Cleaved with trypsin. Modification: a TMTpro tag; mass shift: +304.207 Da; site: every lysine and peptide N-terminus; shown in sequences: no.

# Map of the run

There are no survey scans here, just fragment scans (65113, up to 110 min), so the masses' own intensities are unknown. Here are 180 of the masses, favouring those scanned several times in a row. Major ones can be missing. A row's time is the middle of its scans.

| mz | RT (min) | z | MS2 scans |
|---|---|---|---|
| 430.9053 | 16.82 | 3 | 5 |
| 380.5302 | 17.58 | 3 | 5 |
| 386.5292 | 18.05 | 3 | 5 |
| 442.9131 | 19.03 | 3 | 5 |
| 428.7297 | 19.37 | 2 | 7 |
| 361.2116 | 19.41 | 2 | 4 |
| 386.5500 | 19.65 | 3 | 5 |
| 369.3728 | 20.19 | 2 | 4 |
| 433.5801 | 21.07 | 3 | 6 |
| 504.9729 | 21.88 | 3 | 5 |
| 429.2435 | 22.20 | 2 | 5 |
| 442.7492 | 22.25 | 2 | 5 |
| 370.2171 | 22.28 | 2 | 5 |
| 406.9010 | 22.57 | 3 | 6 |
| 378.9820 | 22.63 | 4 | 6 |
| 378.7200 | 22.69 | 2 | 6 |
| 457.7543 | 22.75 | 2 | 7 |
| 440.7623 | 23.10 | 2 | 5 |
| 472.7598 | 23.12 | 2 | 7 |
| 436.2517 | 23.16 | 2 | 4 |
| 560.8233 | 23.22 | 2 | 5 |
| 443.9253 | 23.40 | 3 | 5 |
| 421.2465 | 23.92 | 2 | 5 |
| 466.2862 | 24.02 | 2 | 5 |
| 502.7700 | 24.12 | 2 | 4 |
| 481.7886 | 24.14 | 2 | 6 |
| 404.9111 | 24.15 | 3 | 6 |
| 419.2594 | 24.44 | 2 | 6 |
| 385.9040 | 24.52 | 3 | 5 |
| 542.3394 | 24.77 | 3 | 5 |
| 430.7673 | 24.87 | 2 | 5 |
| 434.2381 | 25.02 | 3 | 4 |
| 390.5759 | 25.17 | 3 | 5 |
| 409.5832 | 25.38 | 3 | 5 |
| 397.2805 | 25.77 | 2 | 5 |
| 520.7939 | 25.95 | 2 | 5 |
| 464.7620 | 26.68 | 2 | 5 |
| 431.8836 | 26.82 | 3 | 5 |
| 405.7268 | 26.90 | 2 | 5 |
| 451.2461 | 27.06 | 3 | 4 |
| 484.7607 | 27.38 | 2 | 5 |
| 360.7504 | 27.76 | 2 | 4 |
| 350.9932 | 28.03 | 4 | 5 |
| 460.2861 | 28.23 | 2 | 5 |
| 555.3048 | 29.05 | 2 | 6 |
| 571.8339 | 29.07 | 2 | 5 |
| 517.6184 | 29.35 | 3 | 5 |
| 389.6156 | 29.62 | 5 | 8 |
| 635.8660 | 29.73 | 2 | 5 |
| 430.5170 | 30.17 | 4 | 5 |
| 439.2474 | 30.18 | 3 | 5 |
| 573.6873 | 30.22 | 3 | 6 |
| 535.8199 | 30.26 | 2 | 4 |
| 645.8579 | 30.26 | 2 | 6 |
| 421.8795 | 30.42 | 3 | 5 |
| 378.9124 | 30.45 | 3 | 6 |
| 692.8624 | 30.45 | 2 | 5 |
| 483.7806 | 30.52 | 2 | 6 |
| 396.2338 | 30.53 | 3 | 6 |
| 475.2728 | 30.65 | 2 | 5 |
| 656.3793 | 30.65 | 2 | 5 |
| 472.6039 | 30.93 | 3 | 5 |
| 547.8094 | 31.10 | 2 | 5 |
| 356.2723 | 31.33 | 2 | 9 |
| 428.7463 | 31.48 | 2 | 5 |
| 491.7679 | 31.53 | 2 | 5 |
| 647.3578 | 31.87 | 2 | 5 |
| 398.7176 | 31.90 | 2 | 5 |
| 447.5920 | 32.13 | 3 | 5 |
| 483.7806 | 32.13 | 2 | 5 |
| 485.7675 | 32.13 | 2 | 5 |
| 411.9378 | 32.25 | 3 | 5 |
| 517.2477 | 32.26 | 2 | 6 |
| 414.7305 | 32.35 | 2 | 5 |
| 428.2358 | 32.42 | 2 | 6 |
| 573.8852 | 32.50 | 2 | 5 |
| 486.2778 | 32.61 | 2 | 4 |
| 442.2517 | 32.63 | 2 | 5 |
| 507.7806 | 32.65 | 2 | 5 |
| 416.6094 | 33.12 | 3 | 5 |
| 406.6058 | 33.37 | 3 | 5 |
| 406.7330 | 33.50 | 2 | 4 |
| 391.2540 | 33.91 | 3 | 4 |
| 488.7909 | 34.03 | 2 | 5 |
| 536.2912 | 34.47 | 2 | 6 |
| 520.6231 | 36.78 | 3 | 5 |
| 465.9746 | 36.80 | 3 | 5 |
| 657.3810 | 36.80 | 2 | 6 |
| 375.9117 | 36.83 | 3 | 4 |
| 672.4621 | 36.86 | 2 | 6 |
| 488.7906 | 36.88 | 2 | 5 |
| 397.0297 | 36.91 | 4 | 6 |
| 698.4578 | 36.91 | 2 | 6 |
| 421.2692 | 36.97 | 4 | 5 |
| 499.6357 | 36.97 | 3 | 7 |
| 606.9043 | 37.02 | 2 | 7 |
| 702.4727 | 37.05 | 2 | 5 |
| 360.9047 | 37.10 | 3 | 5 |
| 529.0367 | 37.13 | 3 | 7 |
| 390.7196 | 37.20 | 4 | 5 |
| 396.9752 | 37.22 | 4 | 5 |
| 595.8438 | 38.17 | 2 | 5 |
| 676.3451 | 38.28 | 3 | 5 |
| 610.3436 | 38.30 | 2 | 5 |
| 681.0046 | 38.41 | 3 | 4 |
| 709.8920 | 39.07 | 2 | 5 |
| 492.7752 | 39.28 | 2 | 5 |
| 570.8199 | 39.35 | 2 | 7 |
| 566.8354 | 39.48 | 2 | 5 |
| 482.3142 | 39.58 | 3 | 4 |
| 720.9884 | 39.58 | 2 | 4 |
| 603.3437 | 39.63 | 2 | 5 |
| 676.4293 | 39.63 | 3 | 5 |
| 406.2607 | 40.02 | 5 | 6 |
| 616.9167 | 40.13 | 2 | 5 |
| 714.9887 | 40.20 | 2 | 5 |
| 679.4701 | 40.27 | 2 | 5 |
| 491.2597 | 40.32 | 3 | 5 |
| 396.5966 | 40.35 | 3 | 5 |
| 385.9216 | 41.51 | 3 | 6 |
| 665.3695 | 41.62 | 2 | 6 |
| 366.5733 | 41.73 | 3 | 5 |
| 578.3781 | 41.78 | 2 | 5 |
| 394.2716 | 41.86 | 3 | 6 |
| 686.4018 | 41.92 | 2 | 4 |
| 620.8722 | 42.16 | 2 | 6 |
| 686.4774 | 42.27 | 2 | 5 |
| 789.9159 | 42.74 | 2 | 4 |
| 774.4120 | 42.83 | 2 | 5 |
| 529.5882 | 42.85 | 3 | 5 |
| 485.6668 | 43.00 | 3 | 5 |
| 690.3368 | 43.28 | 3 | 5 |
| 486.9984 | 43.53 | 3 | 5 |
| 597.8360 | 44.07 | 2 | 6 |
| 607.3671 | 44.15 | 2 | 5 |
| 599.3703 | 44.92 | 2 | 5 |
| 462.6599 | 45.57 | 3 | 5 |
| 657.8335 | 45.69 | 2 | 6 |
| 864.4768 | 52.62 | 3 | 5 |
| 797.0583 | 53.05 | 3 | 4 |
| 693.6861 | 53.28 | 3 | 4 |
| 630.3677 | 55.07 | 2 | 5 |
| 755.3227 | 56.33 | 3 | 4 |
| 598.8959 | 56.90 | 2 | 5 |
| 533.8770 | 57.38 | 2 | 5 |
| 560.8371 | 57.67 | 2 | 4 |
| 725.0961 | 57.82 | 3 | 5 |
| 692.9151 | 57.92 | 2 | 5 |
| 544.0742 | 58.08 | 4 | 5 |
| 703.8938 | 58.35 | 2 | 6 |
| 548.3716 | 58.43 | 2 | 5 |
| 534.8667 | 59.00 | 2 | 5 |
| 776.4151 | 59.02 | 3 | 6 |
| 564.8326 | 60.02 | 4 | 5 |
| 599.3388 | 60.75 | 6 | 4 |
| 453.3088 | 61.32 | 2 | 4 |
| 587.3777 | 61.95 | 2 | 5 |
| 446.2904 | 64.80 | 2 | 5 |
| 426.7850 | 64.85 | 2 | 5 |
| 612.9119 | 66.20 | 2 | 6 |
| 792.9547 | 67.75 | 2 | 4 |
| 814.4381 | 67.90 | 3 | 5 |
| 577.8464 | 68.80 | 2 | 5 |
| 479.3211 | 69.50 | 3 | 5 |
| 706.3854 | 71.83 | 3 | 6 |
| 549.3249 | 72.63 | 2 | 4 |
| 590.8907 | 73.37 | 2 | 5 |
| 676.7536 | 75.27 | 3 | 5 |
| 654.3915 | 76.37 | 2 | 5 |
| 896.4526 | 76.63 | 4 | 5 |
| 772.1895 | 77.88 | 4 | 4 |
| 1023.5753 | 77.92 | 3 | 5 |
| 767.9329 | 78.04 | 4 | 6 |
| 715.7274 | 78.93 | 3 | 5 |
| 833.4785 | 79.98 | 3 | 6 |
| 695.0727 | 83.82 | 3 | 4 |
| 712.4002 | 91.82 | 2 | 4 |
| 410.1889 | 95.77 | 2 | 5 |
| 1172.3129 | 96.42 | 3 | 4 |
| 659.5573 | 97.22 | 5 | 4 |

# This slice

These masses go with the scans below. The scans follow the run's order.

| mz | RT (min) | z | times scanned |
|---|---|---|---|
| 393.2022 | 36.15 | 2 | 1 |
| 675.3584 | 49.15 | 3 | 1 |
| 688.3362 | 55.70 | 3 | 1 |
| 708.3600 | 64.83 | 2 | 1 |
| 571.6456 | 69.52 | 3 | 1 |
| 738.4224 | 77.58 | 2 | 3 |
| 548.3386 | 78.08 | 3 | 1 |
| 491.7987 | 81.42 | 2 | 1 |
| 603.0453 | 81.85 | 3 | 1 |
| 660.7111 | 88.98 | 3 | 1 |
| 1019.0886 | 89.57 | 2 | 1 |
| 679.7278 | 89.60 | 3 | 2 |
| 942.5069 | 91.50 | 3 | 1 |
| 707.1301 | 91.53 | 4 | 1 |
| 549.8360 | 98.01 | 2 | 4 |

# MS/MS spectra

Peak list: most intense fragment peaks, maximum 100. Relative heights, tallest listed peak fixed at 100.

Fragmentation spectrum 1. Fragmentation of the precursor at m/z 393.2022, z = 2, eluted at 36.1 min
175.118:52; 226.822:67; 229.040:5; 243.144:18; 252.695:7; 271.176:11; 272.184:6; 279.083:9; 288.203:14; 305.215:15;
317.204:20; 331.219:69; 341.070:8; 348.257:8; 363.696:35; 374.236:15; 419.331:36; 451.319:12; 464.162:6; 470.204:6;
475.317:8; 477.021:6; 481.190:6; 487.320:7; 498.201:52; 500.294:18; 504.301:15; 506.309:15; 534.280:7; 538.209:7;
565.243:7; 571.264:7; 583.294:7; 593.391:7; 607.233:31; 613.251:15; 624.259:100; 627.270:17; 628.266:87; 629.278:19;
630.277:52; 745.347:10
Fragment assignments: none
Leading candidate: no confident match

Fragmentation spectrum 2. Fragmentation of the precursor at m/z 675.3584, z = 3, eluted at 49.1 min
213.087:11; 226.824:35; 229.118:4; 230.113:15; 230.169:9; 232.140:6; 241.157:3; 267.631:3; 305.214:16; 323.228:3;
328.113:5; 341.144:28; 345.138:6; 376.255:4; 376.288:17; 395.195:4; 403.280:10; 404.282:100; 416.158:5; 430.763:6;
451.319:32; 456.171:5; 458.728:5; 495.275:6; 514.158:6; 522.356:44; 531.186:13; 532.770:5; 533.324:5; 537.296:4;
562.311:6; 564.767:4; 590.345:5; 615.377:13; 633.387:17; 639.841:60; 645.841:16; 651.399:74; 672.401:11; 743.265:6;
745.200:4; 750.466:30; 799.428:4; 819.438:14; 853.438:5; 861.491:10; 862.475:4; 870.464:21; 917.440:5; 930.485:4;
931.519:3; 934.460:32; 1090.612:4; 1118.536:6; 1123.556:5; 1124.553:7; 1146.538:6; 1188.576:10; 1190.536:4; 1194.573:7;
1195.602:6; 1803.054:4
Fragment assignments: 451.319 (y1 +K), 522.356 (y2 +A), 651.399 (y3 +E), 750.466 (y4 +V), 1090.612 (y7 +PDQ), 404.282 (b1 +V), 615.377 (b3 +PN), 672.401 (b4 +G), 819.438 (b5 +M(+15.99)), 934.460 (b6 +D), 1146.538 (b8 +PD), 633.387 (y3-H2O), 861.491 (y5-NH3), 430.763 (y5-H2O(2+)), 537.296 (y7-NH3(2+)), 870.464 (b6-CH4SO), 917.440 (b6-NH3), 376.288 (a1), 213.087 (int(DP)), 229.118 (int(VE)), 328.113 (int(DPD)), 341.144 (int(PDQ)), 416.158 (int(PNGM(+15.99))), 456.171 (int(DPDQ)), 531.186 (int(PNGM(+15.99)D)), 305.214 (tag ion)
Leading candidate: VPNGM(+15.99)DPDQVEAK, probability 99%

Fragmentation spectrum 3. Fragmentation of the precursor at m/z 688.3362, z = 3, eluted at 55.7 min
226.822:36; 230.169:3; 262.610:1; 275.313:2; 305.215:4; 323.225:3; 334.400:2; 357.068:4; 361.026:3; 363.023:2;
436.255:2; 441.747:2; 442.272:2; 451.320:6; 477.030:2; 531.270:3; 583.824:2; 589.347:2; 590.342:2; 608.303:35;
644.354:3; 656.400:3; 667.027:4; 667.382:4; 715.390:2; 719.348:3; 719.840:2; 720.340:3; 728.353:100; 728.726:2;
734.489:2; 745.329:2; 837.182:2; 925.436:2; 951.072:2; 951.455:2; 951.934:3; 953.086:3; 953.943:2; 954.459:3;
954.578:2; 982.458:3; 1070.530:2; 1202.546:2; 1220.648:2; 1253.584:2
Fragment assignments: 531.270 (y5), 644.354 (y6 +L), 715.390 (y7 +A), 1202.546 (y11), 728.353 (y13(2+) +PR), 436.255 (b1 +M), 608.303 (b3 +GD), 719.348 (y13-H2O(2+)), 719.840 (y13-NH3(2+)), 305.215 (tag ion), 720.340 (y13-NH3(2+) isotope)
Leading candidate: MGDPRDEENALGPMAR, probability 90%

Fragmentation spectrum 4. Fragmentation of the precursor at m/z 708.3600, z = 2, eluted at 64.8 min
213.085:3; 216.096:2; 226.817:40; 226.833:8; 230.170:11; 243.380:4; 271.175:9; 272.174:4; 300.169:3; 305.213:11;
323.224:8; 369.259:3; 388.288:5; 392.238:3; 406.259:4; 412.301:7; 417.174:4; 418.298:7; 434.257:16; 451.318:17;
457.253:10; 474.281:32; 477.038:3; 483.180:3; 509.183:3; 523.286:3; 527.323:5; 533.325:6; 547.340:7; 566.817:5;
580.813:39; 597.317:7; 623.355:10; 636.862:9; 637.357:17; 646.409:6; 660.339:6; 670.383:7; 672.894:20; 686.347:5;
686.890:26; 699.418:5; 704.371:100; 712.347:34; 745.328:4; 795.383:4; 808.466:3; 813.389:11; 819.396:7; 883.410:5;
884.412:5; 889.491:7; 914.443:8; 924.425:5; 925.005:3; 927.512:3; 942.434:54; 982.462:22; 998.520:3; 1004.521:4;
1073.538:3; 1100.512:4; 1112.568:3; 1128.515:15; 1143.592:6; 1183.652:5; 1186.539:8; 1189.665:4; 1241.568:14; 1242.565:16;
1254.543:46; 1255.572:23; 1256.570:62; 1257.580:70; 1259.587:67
Fragment assignments: 474.281 (y3 +WLR), 704.371 (y5 +TE), 819.396 (y6 +D), 982.462 (y7 +Y), 434.257 (b1 +E), 597.317 (b2 +Y), 712.347 (b3 +D), 813.389 (b4 +T), 942.434 (b5 +E), 1128.515 (b6 +W), 271.175 (y2-NH3), 457.253 (y3-NH3), 795.383 (b4-H2O), 924.425 (b5-H2O), 406.259 (a1), 914.443 (a5), 1100.512 (a6), 417.174 (int(TEW)), 509.183 (int(YDTE)), 305.213 (tag ion)
Leading candidate: EYDTEWLR, probability 99%

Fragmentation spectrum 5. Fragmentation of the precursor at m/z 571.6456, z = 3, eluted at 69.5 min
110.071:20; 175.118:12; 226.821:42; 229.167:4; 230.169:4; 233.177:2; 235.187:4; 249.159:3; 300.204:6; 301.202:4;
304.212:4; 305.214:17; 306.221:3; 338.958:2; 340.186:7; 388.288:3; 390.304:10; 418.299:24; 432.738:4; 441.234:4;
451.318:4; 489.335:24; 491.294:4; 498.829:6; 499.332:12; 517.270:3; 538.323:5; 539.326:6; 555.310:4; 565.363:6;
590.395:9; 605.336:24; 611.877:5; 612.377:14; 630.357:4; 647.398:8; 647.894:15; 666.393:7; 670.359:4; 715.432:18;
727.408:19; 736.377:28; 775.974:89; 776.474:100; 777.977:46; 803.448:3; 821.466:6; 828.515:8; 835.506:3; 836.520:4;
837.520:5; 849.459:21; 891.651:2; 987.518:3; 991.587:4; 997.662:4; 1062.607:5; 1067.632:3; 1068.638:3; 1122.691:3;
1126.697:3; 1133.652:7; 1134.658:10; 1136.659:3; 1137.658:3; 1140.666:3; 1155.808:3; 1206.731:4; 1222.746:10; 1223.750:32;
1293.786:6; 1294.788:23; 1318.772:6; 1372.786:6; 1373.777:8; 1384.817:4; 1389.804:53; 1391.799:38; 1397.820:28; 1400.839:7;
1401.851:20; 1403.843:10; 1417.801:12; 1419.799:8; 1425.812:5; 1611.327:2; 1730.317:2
Fragment assignments: none
Leading candidate: no confident match

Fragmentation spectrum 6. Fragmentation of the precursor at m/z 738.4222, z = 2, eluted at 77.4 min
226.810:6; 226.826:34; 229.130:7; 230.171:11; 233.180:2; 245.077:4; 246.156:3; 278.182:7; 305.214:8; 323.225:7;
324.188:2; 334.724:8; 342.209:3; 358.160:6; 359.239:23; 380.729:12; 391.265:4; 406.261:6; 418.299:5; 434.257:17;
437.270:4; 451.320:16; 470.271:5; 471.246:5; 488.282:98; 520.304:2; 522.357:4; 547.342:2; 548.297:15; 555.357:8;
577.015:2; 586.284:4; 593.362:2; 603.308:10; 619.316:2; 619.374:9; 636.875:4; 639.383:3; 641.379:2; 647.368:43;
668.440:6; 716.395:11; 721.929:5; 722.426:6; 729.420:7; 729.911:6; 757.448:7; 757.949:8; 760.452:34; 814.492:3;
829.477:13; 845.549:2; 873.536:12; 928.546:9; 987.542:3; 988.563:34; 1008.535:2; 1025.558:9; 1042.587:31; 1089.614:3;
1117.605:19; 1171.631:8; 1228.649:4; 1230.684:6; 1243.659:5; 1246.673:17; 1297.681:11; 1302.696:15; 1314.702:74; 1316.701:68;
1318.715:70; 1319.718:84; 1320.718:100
Fragment assignments: 246.156 (y2 +AR), 359.239 (y3 +L), 488.282 (y4 +E), 603.308 (y5 +D), 716.395 (y6 +L), 829.477 (y7 +I), 928.546 (y8 +V), 1042.587 (y9 +N), 434.257 (b1 +E), 548.297 (b2 +N), 647.368 (b3 +V), 760.452 (b4 +I), 873.536 (b5 +L), 988.563 (b6 +D), 1117.605 (b7 +E), 1230.684 (b8 +L), 229.130 (y2-NH3), 342.209 (y3-NH3), 470.271 (y4-H2O), 586.284 (y5-NH3), 1025.558 (y9-NH3), 406.261 (a1), 520.304 (a2), 619.374 (a3), 1089.614 (a7), 729.420 (precursor-H2O(2+)), 729.911 (precursor-NH3(2+)), 358.160 (int(LDE)), 471.246 (int(ILDE)), 305.214 (tag ion)
Leading candidate: ENVILDELAR, probability 99%

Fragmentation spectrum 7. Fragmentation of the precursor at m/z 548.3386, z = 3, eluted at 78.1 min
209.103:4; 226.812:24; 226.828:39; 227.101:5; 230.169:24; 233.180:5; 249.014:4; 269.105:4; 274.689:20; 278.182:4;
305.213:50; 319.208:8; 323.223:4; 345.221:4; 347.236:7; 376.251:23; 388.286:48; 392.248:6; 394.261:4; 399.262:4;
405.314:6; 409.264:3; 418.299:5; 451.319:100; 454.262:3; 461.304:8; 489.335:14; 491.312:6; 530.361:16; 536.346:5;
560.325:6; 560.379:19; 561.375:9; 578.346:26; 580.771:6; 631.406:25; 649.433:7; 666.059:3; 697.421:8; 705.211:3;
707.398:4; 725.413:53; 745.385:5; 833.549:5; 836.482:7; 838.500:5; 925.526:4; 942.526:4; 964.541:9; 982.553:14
Fragment assignments: 451.319 (y1 +K), 274.689 (y2(2+) +P), 392.248 (b1 +S), 491.312 (b2 +V), 578.346 (b3 +S), 725.413 (b4 +F), 838.500 (b5 +I), 925.526 (b6 +S), 982.553 (b7 +G), 530.361 (y2-H2O), 707.398 (b4-H2O), 964.541 (b7-H2O), 697.421 (a4), 305.213 (tag ion)
Leading candidate: SVSFISGLPK, probability 99%

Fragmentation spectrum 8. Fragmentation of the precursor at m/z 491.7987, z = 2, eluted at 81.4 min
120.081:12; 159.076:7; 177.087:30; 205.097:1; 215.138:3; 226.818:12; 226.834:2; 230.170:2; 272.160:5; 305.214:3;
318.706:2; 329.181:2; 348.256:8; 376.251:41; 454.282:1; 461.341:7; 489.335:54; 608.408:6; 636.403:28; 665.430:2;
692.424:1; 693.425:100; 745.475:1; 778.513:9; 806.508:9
Fragment assignments: 177.087 (y2 +TG), 376.251 (b1 +A), 489.335 (b2 +I), 636.403 (b3 +F), 693.425 (b4 +G), 806.508 (b5 +I), 159.076 (y2-H2O), 272.160 (y3-H2O), 329.181 (y4-H2O), 348.256 (a1), 461.341 (a2), 608.408 (a3), 665.430 (a4), 778.513 (a5), 205.097 (int(FG)), 215.138 (int(IT)), 120.081 (Imm-F), 305.214 (tag ion)
Leading candidate: AIFGITG, probability 80%

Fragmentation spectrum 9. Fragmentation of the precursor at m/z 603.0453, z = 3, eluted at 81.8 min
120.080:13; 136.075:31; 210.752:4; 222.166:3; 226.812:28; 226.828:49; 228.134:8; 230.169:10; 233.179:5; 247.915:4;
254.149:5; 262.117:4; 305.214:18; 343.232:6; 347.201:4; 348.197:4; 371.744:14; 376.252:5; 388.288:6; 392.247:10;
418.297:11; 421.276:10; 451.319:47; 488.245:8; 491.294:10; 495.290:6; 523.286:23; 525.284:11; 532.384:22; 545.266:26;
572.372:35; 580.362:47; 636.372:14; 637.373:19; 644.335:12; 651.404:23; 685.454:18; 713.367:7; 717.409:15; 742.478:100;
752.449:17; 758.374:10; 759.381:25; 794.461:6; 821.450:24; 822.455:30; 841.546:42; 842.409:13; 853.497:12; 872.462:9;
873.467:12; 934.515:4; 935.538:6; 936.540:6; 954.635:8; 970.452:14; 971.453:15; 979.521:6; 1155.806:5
Fragment assignments: 451.319 (y1 +K), 580.362 (y2 +E), 651.404 (y3 +A), 752.449 (y4 +T), 853.497 (y5 +T), 572.372 (b3 +PLG), 685.454 (b4 +I), 742.478 (b5 +G), 841.546 (b6 +V), 954.635 (b7 +L), 228.134 (int(GIG)), 305.214 (tag ion)
Leading candidate: PLGIGVLTTAEK, probability 99%

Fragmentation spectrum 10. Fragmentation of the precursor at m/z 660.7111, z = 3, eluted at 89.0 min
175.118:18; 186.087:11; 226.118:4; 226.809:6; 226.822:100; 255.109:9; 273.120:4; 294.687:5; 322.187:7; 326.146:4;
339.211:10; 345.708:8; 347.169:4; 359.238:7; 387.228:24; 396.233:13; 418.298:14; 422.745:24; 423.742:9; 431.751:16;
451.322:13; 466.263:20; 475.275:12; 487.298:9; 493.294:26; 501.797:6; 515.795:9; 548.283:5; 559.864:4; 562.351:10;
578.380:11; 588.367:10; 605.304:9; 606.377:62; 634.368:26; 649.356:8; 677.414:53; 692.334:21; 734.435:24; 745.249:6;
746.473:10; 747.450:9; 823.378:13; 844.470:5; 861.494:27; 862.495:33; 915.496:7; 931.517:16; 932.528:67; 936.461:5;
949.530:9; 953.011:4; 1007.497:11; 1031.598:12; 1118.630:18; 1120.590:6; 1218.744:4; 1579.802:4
Fragment assignments: 175.118 (y1 +R), 359.238 (y3 +AL), 487.298 (y4 +Q), 634.368 (y5 +F), 747.450 (y6 +L), 861.494 (y7 +N), 932.528 (y8 +A), 1031.598 (y9 +V), 1118.630 (y10 +S), 493.294 (b2 +TS), 606.377 (b3 +L), 677.414 (b4 +A), 734.435 (b5 +G), 862.495 (b6 +Q), 949.530 (b7 +S), 915.496 (y8-NH3), 588.367 (b3-H2O), 931.517 (b7-H2O), 578.380 (a3), 186.087 (int(GQ)), 255.109 (int(GQS-H2O)), 273.120 (int(GQS)), 347.169 (int(FQA))
Leading candidate: TSLAGQSVANLFQALR, probability 99%

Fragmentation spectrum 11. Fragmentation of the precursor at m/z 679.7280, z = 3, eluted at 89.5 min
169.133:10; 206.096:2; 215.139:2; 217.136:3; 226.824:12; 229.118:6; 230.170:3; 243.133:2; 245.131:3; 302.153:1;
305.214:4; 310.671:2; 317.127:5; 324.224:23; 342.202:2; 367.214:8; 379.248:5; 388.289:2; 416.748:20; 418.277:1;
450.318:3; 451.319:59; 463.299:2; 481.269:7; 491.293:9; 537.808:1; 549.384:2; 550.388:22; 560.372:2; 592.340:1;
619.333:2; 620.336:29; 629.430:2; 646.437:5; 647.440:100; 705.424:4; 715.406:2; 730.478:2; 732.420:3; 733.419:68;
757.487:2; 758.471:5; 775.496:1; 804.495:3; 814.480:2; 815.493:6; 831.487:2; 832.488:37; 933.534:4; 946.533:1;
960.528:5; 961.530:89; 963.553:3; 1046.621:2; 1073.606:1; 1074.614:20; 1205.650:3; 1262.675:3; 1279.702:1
Fragment assignments: 451.319 (y1 +K), 550.388 (y2 +V), 647.440 (y3 +P), 324.224 (y3(2+)), 775.496 (y4 +Q), 963.553 (y6 +MG), 491.293 (b1 +W), 620.336 (b2 +E), 733.419 (b3 +L), 832.488 (b4 +V), 961.530 (b5 +E), 1074.614 (b6 +L), 1205.650 (b7 +M), 1262.675 (b8 +G), 629.430 (y3-H2O), 757.487 (y4-H2O), 758.471 (y4-NH3), 815.493 (y5-NH3), 946.533 (y6-NH3), 715.406 (b3-H2O), 814.480 (b4-H2O), 463.299 (a1), 592.340 (a2), 705.424 (a3), 804.495 (a4), 933.534 (a5), 1046.621 (a6), 215.139 (int(EL-CO)), 217.136 (int(LM-CO)), 229.118 (int(VE)), 243.133 (int(EL)), 245.131 (int(LM)), 302.153 (int(LMG)), 317.127 (int(MGQ)), 342.202 (int(ELV)), 305.214 (tag ion)
Leading candidate: WELVELMGQPVK, probability 99%

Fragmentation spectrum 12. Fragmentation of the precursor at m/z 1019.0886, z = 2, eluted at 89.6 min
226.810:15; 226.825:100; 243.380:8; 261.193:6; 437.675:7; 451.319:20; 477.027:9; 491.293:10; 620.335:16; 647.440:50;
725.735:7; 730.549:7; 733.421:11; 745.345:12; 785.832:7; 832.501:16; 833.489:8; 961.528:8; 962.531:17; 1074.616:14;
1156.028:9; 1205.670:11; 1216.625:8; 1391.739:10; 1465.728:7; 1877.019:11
The same neutral mass as scan 11, at another charge and at about the same time. Shared peaks include scan 11's b1, b2, b3, b5, b6, b7, y1 and y3.
Fragment assignments: 451.319 (y1 +K), 647.440 (y3 +PV), 491.293 (b1 +W), 620.335 (b2 +E), 733.421 (b3 +L), 961.528 (b5 +VE), 1074.616 (b6 +L), 1205.670 (b7 +M)
Leading candidate: WELVELMGQPVK, probability 99%

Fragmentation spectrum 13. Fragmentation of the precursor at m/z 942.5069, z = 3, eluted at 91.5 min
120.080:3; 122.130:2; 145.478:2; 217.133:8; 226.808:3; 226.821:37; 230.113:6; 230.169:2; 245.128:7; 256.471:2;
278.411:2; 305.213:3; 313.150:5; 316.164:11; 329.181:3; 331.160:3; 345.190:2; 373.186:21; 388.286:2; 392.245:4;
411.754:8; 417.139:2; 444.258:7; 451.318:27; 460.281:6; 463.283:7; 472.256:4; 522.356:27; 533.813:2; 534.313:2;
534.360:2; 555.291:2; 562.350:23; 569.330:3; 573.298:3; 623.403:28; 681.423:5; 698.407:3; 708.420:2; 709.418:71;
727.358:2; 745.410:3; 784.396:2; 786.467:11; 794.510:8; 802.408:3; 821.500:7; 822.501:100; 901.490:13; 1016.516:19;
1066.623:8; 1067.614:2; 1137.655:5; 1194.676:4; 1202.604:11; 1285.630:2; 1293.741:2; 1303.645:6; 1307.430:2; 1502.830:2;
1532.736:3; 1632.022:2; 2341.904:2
Fragment assignments: 451.318 (y1 +K), 522.356 (y2 +A), 623.403 (y3 +T), 786.467 (y4 +Y), 901.490 (y5 +D), 1016.516 (y6 +D), 1202.604 (y7 +W), 1303.645 (y8 +T), 1532.736 (y10 +TQ), 392.245 (b1 +S), 463.283 (b2 +A), 562.350 (b3 +V), 709.418 (b4 +F), 822.501 (b5 +I), 1066.623 (b7 +PF), 1137.655 (b8 +A), 1194.676 (b9 +G), 1293.741 (b10 +V), 1285.630 (y8-H2O), 534.360 (a3), 681.423 (a4), 794.510 (a5), 217.133 (int(PF-CO)), 230.113 (int(TQ)), 245.128 (int(PF)), 313.150 (int(TQT-H2O)), 316.164 (int(PFA)), 329.181 (int(VTQ)), 331.160 (int(TQT)), 373.186 (int(PFAG)), 417.139 (int(WDD)), 472.256 (int(PFAGV)), 573.298 (int(PFAGVT)), 120.080 (Imm-F), 305.213 (tag ion)
Leading candidate: SAVFIPFAGVTQTWDDYTAK, probability 65%; or SAVFLPFAGVTQTWDDYTAK, probability 35%
The I/L forms fit the peaks equally well.

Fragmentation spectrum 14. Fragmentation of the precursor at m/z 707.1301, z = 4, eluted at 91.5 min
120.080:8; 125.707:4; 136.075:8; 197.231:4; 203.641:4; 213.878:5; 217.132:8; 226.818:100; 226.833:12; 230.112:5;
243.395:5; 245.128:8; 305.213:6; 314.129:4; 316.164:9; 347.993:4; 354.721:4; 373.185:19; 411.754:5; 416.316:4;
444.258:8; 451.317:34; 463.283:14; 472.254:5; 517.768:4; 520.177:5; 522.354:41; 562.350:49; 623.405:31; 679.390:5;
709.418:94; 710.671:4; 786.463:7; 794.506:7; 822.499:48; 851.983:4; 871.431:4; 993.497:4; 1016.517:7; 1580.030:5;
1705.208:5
Fragment assignments: 451.317 (y1 +K), 522.354 (y2 +A), 623.405 (y3 +T), 786.463 (y4 +Y), 1016.517 (y6 +DD), 463.283 (b2 +SA), 562.350 (b3 +V), 709.418 (b4 +F), 822.499 (b5 +I), 871.431 (y13-H2O(2+)), 993.497 (y15-H2O(2+)), 794.506 (a5), 217.132 (int(PF-CO)), 230.112 (int(TQ)), 245.128 (int(PF)), 316.164 (int(PFA)), 373.185 (int(PFAG)), 472.254 (int(PFAGV)), 120.080 (Imm-F), 136.075 (Imm-Y), 305.213 (tag ion)
Leading candidate: SAVFIPFAGVTQTWDDYTAK, probability 60%; or SAVFLPFAGVTQTWDDYTAK, probability 30%
The I/L forms fit the peaks equally well.

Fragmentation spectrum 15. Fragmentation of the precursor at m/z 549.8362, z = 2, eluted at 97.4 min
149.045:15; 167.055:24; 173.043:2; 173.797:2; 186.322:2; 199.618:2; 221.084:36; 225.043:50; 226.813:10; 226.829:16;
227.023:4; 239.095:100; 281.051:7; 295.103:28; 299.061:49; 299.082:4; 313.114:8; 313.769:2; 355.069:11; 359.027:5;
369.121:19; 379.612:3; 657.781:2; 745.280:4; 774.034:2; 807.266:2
Fragment assignments: none
Leading candidate: unassigned

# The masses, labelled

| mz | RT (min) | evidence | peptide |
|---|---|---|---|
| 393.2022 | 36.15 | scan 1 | unlabelled |
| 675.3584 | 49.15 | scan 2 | VPNGM(+15.99)DPDQVEAK |
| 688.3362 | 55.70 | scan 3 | MGDPRDEENALGPMAR |
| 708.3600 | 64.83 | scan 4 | EYDTEWLR |
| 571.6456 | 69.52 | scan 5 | unlabelled |
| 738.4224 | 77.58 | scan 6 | ENVILDELAR |
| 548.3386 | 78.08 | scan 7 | SVSFISGLPK |
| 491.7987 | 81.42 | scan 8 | AIFGITG (uncertain) |
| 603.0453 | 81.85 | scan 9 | PLGIGVLTTAEK |
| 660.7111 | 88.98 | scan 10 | TSLAGQSVANLFQALR |
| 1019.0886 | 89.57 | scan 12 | WELVELMGQPVK |
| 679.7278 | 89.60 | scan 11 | WELVELMGQPVK |
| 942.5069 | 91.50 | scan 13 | SAVFIPFAGVTQTWDDYTAK (I or L uncertain) |
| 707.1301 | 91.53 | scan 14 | SAVFIPFAGVTQTWDDYTAK (I or L uncertain) |
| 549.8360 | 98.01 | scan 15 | unlabelled |